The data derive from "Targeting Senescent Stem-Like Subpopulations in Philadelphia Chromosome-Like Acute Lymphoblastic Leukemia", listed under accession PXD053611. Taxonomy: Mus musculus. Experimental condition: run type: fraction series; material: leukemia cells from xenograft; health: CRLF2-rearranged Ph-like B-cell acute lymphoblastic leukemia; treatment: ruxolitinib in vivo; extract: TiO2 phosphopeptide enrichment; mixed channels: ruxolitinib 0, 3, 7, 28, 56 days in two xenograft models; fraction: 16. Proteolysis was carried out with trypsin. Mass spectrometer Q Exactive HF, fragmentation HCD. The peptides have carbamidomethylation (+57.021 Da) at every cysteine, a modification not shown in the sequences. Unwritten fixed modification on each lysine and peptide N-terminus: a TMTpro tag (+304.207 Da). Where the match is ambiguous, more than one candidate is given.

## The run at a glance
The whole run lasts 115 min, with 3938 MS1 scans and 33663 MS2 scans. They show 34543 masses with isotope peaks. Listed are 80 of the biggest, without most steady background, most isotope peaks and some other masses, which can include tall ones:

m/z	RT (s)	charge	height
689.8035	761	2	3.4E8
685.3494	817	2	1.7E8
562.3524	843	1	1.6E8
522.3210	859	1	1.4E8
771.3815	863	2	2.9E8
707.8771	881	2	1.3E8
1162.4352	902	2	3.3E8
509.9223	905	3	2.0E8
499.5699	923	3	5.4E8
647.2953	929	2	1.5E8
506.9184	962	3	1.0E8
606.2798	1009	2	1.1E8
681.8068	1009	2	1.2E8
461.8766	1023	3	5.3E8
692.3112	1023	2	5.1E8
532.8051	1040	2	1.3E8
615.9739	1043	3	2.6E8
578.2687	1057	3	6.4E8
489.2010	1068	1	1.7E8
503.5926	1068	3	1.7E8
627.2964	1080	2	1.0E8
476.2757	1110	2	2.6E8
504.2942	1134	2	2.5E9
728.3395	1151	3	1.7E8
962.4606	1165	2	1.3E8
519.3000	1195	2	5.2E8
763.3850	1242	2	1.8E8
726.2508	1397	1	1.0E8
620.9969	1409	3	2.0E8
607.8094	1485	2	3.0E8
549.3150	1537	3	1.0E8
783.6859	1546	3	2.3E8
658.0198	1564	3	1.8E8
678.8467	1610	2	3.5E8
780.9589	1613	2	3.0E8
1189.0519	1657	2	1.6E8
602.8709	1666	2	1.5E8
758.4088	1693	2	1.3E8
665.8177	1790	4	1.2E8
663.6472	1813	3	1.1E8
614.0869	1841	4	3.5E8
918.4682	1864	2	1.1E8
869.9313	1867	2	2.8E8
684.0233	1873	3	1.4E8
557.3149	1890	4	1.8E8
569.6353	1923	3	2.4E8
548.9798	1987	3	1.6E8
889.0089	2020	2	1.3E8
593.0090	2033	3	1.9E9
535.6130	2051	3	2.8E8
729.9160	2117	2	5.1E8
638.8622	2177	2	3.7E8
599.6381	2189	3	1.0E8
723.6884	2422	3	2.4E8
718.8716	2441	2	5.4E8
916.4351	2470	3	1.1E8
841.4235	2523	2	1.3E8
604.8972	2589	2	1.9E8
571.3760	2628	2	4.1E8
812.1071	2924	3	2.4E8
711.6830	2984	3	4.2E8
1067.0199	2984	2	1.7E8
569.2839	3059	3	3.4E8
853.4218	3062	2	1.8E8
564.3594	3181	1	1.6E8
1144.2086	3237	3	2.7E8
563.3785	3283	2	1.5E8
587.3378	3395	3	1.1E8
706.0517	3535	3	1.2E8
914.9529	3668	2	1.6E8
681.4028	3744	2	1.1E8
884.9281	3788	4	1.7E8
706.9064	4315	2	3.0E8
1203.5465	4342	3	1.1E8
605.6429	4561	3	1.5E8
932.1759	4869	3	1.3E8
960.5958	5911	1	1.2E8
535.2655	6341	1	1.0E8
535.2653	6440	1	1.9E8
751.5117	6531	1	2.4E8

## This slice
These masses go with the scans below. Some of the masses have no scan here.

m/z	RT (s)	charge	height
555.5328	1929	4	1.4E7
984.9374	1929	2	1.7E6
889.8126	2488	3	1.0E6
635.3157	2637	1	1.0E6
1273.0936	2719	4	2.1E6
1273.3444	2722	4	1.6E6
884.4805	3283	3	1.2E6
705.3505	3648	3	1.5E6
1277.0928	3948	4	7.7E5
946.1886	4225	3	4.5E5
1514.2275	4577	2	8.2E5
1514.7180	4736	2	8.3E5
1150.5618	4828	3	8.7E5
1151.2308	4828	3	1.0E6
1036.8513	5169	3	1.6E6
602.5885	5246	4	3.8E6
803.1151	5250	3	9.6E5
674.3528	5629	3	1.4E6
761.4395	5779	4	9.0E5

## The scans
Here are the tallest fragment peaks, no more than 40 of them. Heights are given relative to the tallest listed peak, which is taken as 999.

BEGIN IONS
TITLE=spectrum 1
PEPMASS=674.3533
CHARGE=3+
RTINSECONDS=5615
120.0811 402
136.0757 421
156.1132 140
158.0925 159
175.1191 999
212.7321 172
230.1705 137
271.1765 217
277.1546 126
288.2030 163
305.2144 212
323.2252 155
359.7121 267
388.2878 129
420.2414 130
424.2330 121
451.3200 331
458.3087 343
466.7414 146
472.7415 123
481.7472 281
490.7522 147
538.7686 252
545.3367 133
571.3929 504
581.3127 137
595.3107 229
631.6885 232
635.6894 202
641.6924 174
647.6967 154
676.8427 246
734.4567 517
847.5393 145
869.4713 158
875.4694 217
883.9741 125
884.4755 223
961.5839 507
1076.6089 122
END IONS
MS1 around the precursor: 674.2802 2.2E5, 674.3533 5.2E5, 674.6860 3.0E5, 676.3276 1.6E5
Top hit: RTSS[Phospho]EDNLYLAVLR
Conf.: 65%
Next best: RTS[Phospho]SEDNLYLAVLR (25%); RT[Phospho]SSEDNLYLAVLR (10%)
Ions assigned, taking the likeliest candidate: 175.1191: y1 | 288.2030: y2 | 458.3087: y4 | 571.3929: y5 | 734.4567: y6 | 847.5393: y7 | 961.5839: y8 | 1076.6089: y9 | 158.0925: y1-NH3 | 271.1765: y2-NH3 | 545.3367: b2-NH3 | 359.7121: b4-H3PO4^2 | 424.2330: b5-H3PO4^2 | 481.7472: b6-H3PO4^2 | 538.7686: b7-H3PO4^2 | 595.3107: b8-H3PO4^2 | 676.8427: b9-H3PO4^2 | 641.6924: parent-H3PO4^3 | 277.1546: int LY | 136.0757: imm. Y | 305.2144: tag ion

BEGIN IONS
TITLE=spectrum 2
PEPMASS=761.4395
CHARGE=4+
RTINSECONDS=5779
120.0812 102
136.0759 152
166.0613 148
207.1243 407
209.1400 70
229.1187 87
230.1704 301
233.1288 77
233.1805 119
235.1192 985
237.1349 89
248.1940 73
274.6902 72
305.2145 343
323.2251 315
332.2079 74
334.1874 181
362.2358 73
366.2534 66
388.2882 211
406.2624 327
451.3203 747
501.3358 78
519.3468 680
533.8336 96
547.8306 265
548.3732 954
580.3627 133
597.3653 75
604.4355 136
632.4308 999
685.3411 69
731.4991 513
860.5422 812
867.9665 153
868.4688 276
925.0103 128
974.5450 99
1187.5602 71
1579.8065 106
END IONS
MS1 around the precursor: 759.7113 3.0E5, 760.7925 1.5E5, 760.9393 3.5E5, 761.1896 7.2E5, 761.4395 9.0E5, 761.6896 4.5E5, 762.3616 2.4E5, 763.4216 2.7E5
Top hit: TLIVEPHVIPNRGPYPYNQPK picked at isotope +2
Conf.: 95%
Ions assigned: 451.3203: y1 | 548.3732: y2 | 274.6902: y2^2 | 867.9665: y12^2 | 406.2624: b1 | 519.3468: b2 | 632.4308: b3 | 731.4991: b4 | 860.5422: b5 | 547.8306: b7^2 | 597.3653: b8^2 | 501.3358: b2-H2O | 604.4355: a3 | 207.1243: int PH-CO | 209.1400: int HV-CO | 229.1187: int VE | 235.1192: int PH | 237.1349: int HV | 334.1874: int PHV | 685.3411: int PNRGPY | 136.0759: imm. Y | 305.2145: tag ion | 868.4688: y12^2 M+1

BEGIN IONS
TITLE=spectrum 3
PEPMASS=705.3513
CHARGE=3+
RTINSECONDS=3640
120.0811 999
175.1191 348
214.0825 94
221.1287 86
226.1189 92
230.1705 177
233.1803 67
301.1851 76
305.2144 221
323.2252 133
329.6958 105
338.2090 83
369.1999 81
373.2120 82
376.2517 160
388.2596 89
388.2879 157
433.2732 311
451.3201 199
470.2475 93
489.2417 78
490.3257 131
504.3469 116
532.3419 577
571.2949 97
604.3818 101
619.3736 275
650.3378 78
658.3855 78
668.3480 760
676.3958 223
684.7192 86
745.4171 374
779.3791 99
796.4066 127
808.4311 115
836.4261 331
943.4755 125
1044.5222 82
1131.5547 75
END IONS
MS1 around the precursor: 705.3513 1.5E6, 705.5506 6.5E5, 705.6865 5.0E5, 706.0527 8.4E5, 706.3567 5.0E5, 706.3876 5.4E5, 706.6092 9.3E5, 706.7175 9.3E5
Top hit: AGVSGCFSTFQPTTGHR
Conf.: 99%
Ions assigned: 175.1191: y1 | 369.1999: y3 | 470.2475: y4 | 571.2949: y5 | 668.3480: y6 | 796.4066: y7 | 943.4755: y8 | 1044.5222: y9 | 1131.5547: y10 | 376.2517: b1 | 433.2732: b2 | 532.3419: b3 | 619.3736: b4 | 676.3958: b5 | 836.4261: b6 | 650.3378: y6-H2O | 779.3791: y7-NH3 | 658.3855: b5-H2O | 504.3469: a3 | 808.4311: a6 | 226.1189: int QP | 120.0811: imm. F | 305.2144: tag ion

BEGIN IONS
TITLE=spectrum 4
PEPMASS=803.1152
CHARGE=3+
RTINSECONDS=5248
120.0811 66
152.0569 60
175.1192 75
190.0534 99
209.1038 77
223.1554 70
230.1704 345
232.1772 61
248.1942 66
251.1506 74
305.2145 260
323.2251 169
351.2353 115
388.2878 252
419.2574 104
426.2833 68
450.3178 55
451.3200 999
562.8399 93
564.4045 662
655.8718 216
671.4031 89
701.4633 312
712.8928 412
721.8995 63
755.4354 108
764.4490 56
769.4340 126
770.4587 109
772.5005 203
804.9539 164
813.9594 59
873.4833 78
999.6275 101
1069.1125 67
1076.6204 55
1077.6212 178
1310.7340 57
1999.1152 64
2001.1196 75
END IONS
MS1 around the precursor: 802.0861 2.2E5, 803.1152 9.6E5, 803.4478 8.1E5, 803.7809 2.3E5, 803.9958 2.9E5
Top hit: NKFGS[Phospho]ADNIAHLK
Conf.: 99%
Ions assigned: 451.3200: y1 | 564.4045: y2 | 701.4633: y3 | 351.2353: y3^2 | 772.5005: y4 | 999.6275: y6 | 419.2574: b1 | 426.2833: b2^2 | 562.8399: b5-H3PO4^2 | 1310.7340: b7-H3PO4 | 655.8718: b7-H3PO4^2 | 712.8928: b8-H3PO4^2 | 769.4340: b9-H3PO4^2 | 804.9539: b10-H3PO4^2 | 873.4833: b11-H3PO4^2 | 770.4587: parent-H3PO4^3 | 209.1038: int AH | 223.1554: int HL-CO | 251.1506: int HL | 120.0811: imm. F | 305.2145: tag ion

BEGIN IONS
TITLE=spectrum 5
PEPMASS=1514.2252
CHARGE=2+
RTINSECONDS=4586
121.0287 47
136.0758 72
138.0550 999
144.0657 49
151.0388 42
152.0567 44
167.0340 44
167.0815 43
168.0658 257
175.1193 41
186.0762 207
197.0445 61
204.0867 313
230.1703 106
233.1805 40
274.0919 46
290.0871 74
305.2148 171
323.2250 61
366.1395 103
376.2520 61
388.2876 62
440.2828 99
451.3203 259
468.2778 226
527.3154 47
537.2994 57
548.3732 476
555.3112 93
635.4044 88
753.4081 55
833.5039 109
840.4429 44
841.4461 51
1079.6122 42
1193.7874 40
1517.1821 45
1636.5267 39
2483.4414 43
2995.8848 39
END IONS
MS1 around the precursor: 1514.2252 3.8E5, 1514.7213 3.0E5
Top hit: YSPTSPTYSPTS[Phospho]PVYT[Phospho]PTSPK picked at isotope +1
Conf.: 30%
Next best: YSPTSPTYS[Phospho]PTSPVYT[Phospho]PTSPK picked at isotope +1 (25%); YSPTSPT[Phospho]YSPTSPVYT[Phospho]PTSPK picked at isotope +1 (10%); YSPTSPTY[Phospho]SPTSPVYT[Phospho]PTSPK picked at isotope +1 (10%)
Ions assigned, taking the likeliest candidate: 451.3203: y1 | 548.3732: y2 | 635.4044: y3 | 833.5039: y5 | 468.2778: b1 | 555.3112: b2 | 753.4081: b4 | 840.4429: b5 | 1079.6122: y7-H3PO4 | 537.2994: b2-H2O | 440.2828: a1 | 527.3154: a2 | 136.0758: imm. Y | 305.2148: tag ion | 841.4461: b5 M+1

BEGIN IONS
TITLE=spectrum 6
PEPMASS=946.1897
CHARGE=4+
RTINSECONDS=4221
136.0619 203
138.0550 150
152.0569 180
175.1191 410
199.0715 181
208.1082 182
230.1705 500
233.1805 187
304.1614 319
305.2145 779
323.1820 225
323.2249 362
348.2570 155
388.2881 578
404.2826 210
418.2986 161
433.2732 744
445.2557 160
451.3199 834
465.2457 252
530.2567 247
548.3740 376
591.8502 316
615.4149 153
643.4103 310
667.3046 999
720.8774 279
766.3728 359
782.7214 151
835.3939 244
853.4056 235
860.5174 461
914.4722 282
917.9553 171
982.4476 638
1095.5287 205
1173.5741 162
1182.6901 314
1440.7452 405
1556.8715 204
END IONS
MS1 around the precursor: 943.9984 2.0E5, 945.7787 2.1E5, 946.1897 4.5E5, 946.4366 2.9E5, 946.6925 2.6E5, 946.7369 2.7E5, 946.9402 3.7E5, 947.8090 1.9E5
Top hit: CSDVSELSSS[Phospho]PPGPYHQEPYMSKPEER
Conf.: 60%
Next best: CSDVSELSS[Phospho]SPPGPYHQEPYMSKPEER (15%); CSDVSELS[Phospho]SSPPGPYHQEPYMSKPEER (10%)
Ions assigned, taking the likeliest candidate: 175.1191: y1 | 304.1614: y2 | 530.2567: y4 | 1440.7452: y9 | 720.8774: y9^2 | 917.9553: y12^2 | 1173.5741: y17^2 | 782.7214: y17^3 | 465.2457: b1 | 667.3046: b3 | 766.3728: b4 | 853.4056: b5 | 982.4476: b6 | 1095.5287: b7 | 835.3939: b5-H2O | 305.2145: tag ion

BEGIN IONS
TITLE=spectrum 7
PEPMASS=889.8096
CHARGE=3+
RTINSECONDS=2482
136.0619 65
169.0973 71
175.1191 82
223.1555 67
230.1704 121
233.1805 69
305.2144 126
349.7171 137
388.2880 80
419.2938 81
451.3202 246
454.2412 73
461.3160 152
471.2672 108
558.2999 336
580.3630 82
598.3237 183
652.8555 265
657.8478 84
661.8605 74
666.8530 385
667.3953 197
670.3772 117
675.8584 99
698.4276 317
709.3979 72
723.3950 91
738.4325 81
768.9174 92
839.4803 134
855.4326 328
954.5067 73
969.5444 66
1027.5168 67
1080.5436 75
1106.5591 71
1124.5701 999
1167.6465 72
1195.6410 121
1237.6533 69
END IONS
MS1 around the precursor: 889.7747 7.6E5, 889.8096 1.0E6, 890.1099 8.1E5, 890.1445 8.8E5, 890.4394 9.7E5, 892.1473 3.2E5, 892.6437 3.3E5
Top hit: SKGESNQM[Oxidation]NLDTASEK
Conf.: 90%
Ions assigned: 451.3202: y1 | 580.3630: y2 | 667.3953: y3 | 738.4325: y4 | 839.4803: y5 | 954.5067: y6 | 670.3772: b7^2 | 661.8605: b7-NH3^2 | 305.2144: tag ion

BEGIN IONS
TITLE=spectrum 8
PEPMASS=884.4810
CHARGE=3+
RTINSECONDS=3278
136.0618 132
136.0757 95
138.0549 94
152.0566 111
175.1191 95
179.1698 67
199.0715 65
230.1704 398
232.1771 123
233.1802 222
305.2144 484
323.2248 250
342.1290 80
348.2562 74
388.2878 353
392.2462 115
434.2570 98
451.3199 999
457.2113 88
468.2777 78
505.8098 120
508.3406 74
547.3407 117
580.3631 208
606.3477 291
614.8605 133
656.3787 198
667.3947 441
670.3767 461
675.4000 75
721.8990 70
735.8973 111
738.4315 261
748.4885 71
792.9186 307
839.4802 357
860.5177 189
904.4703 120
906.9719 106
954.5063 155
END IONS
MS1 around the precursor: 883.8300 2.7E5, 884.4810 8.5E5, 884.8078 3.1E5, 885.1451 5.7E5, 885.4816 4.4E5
Against scan 7, the neutral mass is about 15.99 Da lighter. Shared peaks include scan 7's b7^2, y1, y2, y3, y4, y5 and y6.
Top hit: SKGESNQMNLDTASEK
Conf.: 99%
Ions assigned: 451.3199: y1 | 580.3631: y2 | 667.3947: y3 | 738.4315: y4 | 839.4802: y5 | 954.5063: y6 | 392.2462: b1 | 505.8098: b4^2 | 606.3477: b6^2 | 670.3767: b7^2 | 735.8973: b8^2 | 792.9186: b9^2 | 906.9719: b11^2 | 305.2144: tag ion

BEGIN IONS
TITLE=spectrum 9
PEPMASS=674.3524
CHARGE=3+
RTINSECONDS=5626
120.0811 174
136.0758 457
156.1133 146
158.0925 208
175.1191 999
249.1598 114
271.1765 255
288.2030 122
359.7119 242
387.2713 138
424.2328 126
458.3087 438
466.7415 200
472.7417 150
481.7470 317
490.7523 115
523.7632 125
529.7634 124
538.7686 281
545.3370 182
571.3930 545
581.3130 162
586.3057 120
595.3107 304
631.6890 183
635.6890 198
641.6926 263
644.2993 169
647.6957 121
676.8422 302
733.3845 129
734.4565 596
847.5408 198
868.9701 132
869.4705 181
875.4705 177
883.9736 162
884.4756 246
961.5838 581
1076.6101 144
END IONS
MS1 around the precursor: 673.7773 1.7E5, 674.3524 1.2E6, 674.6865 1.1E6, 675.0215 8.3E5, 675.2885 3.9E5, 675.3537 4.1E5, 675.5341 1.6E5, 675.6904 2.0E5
Top hit: RTSS[Phospho]EDNLYLAVLR
Conf.: 65%
Next best: RTS[Phospho]SEDNLYLAVLR (25%); RT[Phospho]SSEDNLYLAVLR (5%)
Ions assigned, taking the likeliest candidate: 175.1191: y1 | 288.2030: y2 | 387.2713: y3 | 458.3087: y4 | 571.3930: y5 | 734.4565: y6 | 847.5408: y7 | 961.5838: y8 | 1076.6101: y9 | 644.2993: b8^2 | 158.0925: y1-NH3 | 271.1765: y2-NH3 | 545.3370: b2-NH3 | 359.7119: b4-H3PO4^2 | 424.2328: b5-H3PO4^2 | 481.7470: b6-H3PO4^2 | 538.7686: b7-H3PO4^2 | 595.3107: b8-H3PO4^2 | 676.8422: b9-H3PO4^2 | 733.3845: b10-H3PO4^2 | 641.6926: parent-H3PO4^3 | 136.0758: imm. Y

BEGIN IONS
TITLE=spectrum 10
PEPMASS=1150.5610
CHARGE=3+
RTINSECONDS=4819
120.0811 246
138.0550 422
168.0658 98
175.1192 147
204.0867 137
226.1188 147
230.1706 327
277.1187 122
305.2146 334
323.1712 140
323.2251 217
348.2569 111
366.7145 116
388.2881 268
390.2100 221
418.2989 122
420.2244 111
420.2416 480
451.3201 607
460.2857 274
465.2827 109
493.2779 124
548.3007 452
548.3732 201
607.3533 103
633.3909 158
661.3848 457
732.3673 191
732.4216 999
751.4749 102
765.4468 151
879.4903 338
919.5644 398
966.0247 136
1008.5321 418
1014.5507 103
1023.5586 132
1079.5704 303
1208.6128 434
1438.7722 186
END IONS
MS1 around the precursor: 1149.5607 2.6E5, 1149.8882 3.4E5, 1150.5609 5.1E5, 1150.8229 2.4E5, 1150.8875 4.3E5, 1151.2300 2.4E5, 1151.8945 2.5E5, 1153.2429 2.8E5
Top hit: DQLAFEAEPPPQGLSSS[Phospho]PQS[Phospho]PAGSRK
Conf.: 50%
Next best: DQLAFEAEPPPQGLS[Phospho]SSPQS[Phospho]PAGSRK (20%); DQLAFEAEPPPQGLSS[Phospho]SPQS[Phospho]PAGSRK (15%)
Ions assigned, taking the likeliest candidate: 451.3201: y1 | 751.4749: y4 | 919.5644: y6 | 460.2857: y6^2 | 420.2416: b1 | 548.3007: b2 | 661.3848: b3 | 732.4216: b4 | 879.4903: b5 | 1008.5321: b6 | 1079.5704: b7 | 1208.6128: b8 | 607.3533: y9-H3PO4^2 | 633.3909: a3 | 226.1188: int PQ | 277.1187: int FE | 323.1712: int PPQ | 420.2244: int PPPQ | 493.2779: int PPQGL | 120.0811: imm. F | 305.2146: tag ion

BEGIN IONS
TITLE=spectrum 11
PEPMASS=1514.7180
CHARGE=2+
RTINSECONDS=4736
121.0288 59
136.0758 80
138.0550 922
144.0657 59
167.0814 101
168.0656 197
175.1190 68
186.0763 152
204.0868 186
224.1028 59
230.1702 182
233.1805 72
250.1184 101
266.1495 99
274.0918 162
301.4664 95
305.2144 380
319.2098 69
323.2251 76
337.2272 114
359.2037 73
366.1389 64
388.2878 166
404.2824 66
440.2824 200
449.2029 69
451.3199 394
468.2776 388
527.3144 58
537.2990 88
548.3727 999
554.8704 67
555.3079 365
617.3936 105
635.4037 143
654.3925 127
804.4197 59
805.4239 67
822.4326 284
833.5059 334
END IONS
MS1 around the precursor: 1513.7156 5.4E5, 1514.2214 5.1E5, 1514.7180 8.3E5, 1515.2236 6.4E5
Top hit: YSPTS[Phospho]PTYSPTSPVYT[Phospho]PTSPK picked at isotope +2
Conf.: 35%
Next best: YSPTS[Phospho]PTYSPTS[Phospho]PVYTPTSPK picked at isotope +2 (10%); YSPTS[Phospho]PTYS[Phospho]PTSPVYTPTSPK picked at isotope +2 (5%)
Ions assigned, taking the likeliest candidate: 451.3199: y1 | 548.3727: y2 | 635.4037: y3 | 833.5059: y5 | 468.2776: b1 | 555.3079: b2 | 617.3936: y3-H2O | 537.2990: b2-H2O | 822.4326: b5-H3PO4 | 440.2824: a1 | 527.3144: a2 | 449.2029: int PTYS | 136.0758: imm. Y | 305.2144: tag ion

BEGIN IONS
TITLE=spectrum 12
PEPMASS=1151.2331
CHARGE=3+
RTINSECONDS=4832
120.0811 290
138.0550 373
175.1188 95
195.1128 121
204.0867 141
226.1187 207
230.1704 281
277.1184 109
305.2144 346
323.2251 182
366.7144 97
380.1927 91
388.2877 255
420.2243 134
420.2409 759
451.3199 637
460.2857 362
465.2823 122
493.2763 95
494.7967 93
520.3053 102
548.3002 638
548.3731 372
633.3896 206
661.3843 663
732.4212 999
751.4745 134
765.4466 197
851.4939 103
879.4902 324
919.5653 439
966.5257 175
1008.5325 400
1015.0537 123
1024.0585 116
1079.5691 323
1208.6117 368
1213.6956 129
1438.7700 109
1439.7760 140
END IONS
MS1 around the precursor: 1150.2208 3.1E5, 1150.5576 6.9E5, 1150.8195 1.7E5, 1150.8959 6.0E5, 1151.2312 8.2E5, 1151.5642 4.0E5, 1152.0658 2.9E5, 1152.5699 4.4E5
Top hit: DQLAFEAEPPPQGLSSS[Phospho]PQS[Phospho]PAGSRK picked at isotope +2
Conf.: 60%
Next best: DQLAFEAEPPPQGLS[Phospho]SSPQS[Phospho]PAGSRK picked at isotope +2 (25%); DQLAFEAEPPPQGLSS[Phospho]SPQS[Phospho]PAGSRK picked at isotope +2 (15%)
Ions assigned, taking the likeliest candidate: 451.3199: y1 | 751.4745: y4 | 919.5653: y6 | 460.2857: y6^2 | 420.2409: b1 | 548.3002: b2 | 661.3843: b3 | 732.4212: b4 | 879.4902: b5 | 1008.5325: b6 | 1079.5691: b7 | 1208.6117: b8 | 494.7967: y7-H3PO4^2 | 1213.6956: y9-H3PO4 | 520.3053: a2 | 633.3896: a3 | 851.4939: a5 | 195.1128: int PP | 226.1187: int PQ | 277.1184: int FE | 380.1927: int PPQG | 420.2243: int PPPQ | 493.2763: int PPQGL | 120.0811: imm. F | 305.2144: tag ion

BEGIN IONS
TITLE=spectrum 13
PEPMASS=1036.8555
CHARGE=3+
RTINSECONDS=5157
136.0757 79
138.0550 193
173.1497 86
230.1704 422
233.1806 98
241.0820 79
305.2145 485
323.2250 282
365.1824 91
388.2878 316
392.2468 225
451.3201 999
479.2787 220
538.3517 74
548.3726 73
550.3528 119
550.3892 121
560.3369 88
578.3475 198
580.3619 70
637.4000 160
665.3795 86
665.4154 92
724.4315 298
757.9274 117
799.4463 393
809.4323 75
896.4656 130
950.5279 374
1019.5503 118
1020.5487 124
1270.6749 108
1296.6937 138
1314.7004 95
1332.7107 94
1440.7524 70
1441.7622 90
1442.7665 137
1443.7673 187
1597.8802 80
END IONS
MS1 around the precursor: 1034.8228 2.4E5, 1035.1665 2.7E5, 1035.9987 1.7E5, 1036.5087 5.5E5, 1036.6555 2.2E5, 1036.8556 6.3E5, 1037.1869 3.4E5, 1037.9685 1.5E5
Top hit: SSVSSGSWKT[Phospho]PPTS[Phospho]PESWK picked at isotope +1
Conf.: 95%
Ions assigned: 451.3201: y1 | 637.4000: y2 | 724.4315: y3 | 950.5279: y5 | 392.2468: b1 | 479.2787: b2 | 578.3475: b3 | 665.3795: b4 | 809.4323: b6 | 896.4656: b7 | 757.9274: b9^2 | 1019.5503: y6-H3PO4 | 1314.7004: y9-H3PO4 | 560.3369: b3-H2O | 1597.8802: b10-H3PO4 | 799.4463: b10-H3PO4^2 | 550.3528: a3 | 305.2145: tag ion | 1020.5487: y6-H3PO4 M+1

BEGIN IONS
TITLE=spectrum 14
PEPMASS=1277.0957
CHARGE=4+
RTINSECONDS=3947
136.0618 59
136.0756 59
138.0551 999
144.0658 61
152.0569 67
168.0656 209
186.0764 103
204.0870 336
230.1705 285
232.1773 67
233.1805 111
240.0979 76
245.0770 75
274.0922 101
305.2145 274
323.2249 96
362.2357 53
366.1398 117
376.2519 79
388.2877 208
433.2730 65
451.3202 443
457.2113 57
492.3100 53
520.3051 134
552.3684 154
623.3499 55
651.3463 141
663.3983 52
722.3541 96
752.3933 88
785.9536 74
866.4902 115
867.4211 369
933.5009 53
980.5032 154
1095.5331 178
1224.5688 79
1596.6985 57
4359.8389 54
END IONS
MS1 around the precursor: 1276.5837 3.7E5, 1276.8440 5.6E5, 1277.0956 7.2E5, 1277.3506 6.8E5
Top hit: GGTMTDLDEQDDES[Phospho]M[Oxidation]ETTGKDEDENSTGNKGEQTK
Conf.: 30%
Next best: GGTMTDLDEQDDESM[Oxidation]ETTGKDEDENS[Phospho]TGNKGEQTK (25%); GGTMTDLDEQDDESM[Oxidation]ET[Phospho]TGKDEDENSTGNKGEQTK (15%); GGTMTDLDEQDDESM[Oxidation]ETT[Phospho]GKDEDENSTGNKGEQTK (15%)
Ions assigned, taking the likeliest candidate: 451.3202: y1 | 552.3684: y2 | 866.4902: y5 | 785.9536: y9^2 | 362.2357: b1 | 520.3051: b3 | 651.3463: b4 | 752.3933: b5 | 867.4211: b6 | 980.5032: b7 | 1095.5331: b8 | 1224.5688: b9 | 663.3983: y3-NH3 | 492.3100: a3 | 623.3499: a4 | 305.2145: tag ion

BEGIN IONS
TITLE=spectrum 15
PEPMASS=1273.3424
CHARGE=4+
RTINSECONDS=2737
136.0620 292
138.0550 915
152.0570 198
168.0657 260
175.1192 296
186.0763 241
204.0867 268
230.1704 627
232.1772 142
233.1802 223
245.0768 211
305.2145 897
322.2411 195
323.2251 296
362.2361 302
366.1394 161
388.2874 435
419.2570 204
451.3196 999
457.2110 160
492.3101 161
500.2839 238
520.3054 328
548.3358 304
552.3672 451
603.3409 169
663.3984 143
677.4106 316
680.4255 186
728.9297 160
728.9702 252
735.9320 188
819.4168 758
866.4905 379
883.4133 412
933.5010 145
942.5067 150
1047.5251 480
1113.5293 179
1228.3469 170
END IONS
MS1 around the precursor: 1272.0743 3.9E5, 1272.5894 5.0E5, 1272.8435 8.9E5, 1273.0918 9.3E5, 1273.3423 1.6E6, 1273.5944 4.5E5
Top hit: GGTMT[Phospho]DLDEQDDESMETTGKDEDENSTGNKGEQTK picked at isotope +1
Conf.: 45%
Ions assigned: 451.3196: y1 | 552.3672: y2 | 680.4255: y3 | 866.4905: y5 | 362.2361: b1 | 419.2570: b2 | 520.3054: b3 | 663.3984: y3-NH3 | 942.5067: y12-NH3^2 | 492.3101: a3 | 305.2145: tag ion

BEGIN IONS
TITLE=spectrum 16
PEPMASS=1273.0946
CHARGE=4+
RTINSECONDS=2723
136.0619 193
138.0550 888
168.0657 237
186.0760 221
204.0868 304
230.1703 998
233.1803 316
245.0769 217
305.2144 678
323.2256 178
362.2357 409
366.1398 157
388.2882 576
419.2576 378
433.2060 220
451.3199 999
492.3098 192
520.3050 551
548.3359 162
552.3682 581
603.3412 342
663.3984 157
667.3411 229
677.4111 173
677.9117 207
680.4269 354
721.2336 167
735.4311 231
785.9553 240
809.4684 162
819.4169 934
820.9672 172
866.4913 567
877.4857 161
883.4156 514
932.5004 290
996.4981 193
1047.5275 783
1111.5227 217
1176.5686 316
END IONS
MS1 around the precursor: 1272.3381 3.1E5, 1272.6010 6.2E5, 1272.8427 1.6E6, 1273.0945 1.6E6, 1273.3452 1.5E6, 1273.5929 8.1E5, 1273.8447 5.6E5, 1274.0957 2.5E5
Top hit: GGTMT[Phospho]DLDEQDDESMETTGKDEDENSTGNKGEQTK
Conf.: 75%
Next best: GGTMTDLDEQDDESMETTGKDEDENS[Phospho]TGNKGEQTK (10%)
Ions assigned, taking the likeliest candidate: 451.3199: y1 | 552.3682: y2 | 680.4269: y3 | 809.4684: y4 | 866.4913: y5 | 735.4311: y8^2 | 785.9553: y9^2 | 362.2357: b1 | 419.2576: b2 | 520.3050: b3 | 663.3984: y3-NH3 | 877.4857: y11-H2O^2 | 492.3098: a3 | 305.2144: tag ion

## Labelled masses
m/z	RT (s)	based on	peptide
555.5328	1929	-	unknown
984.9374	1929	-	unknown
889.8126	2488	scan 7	SKGESNQM[Oxidation]NLDTASEK
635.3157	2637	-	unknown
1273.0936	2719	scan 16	GGTMT[Phospho]DLDEQDDESMETTGKDEDENSTGNKGEQTK (uncertain)
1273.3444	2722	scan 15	GGTMT[Phospho]DLDEQDDESMETTGKDEDENSTGNKGEQTK picked at isotope +1 (only a guess)
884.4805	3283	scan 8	SKGESNQMNLDTASEK
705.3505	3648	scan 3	AGVSGCFSTFQPTTGHR
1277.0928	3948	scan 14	GGTMTDLDEQDDES[Phospho]M[Oxidation]ETTGKDEDENSTGNKGEQTK (site uncertain)
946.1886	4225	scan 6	CSDVSELSSS[Phospho]PPGPYHQEPYMSKPEER (site uncertain)
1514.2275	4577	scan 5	YSPTSPTYSPTS[Phospho]PVYT[Phospho]PTSPK picked at isotope +1 (only a guess)
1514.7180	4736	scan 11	YSPTS[Phospho]PTYSPTSPVYT[Phospho]PTSPK picked at isotope +2 (only a guess)
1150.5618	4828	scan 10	DQLAFEAEPPPQGLSSS[Phospho]PQS[Phospho]PAGSRK (site uncertain)
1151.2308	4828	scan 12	DQLAFEAEPPPQGLSSS[Phospho]PQS[Phospho]PAGSRK picked at isotope +2 (site uncertain)
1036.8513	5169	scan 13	SSVSSGSWKT[Phospho]PPTS[Phospho]PESWK picked at isotope +1
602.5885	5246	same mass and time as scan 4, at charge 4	NKFGS[Phospho]ADNIAHLK
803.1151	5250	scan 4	NKFGS[Phospho]ADNIAHLK
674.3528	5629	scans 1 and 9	RTSS[Phospho]EDNLYLAVLR (site uncertain)
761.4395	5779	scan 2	TLIVEPHVIPNRGPYPYNQPK picked at isotope +2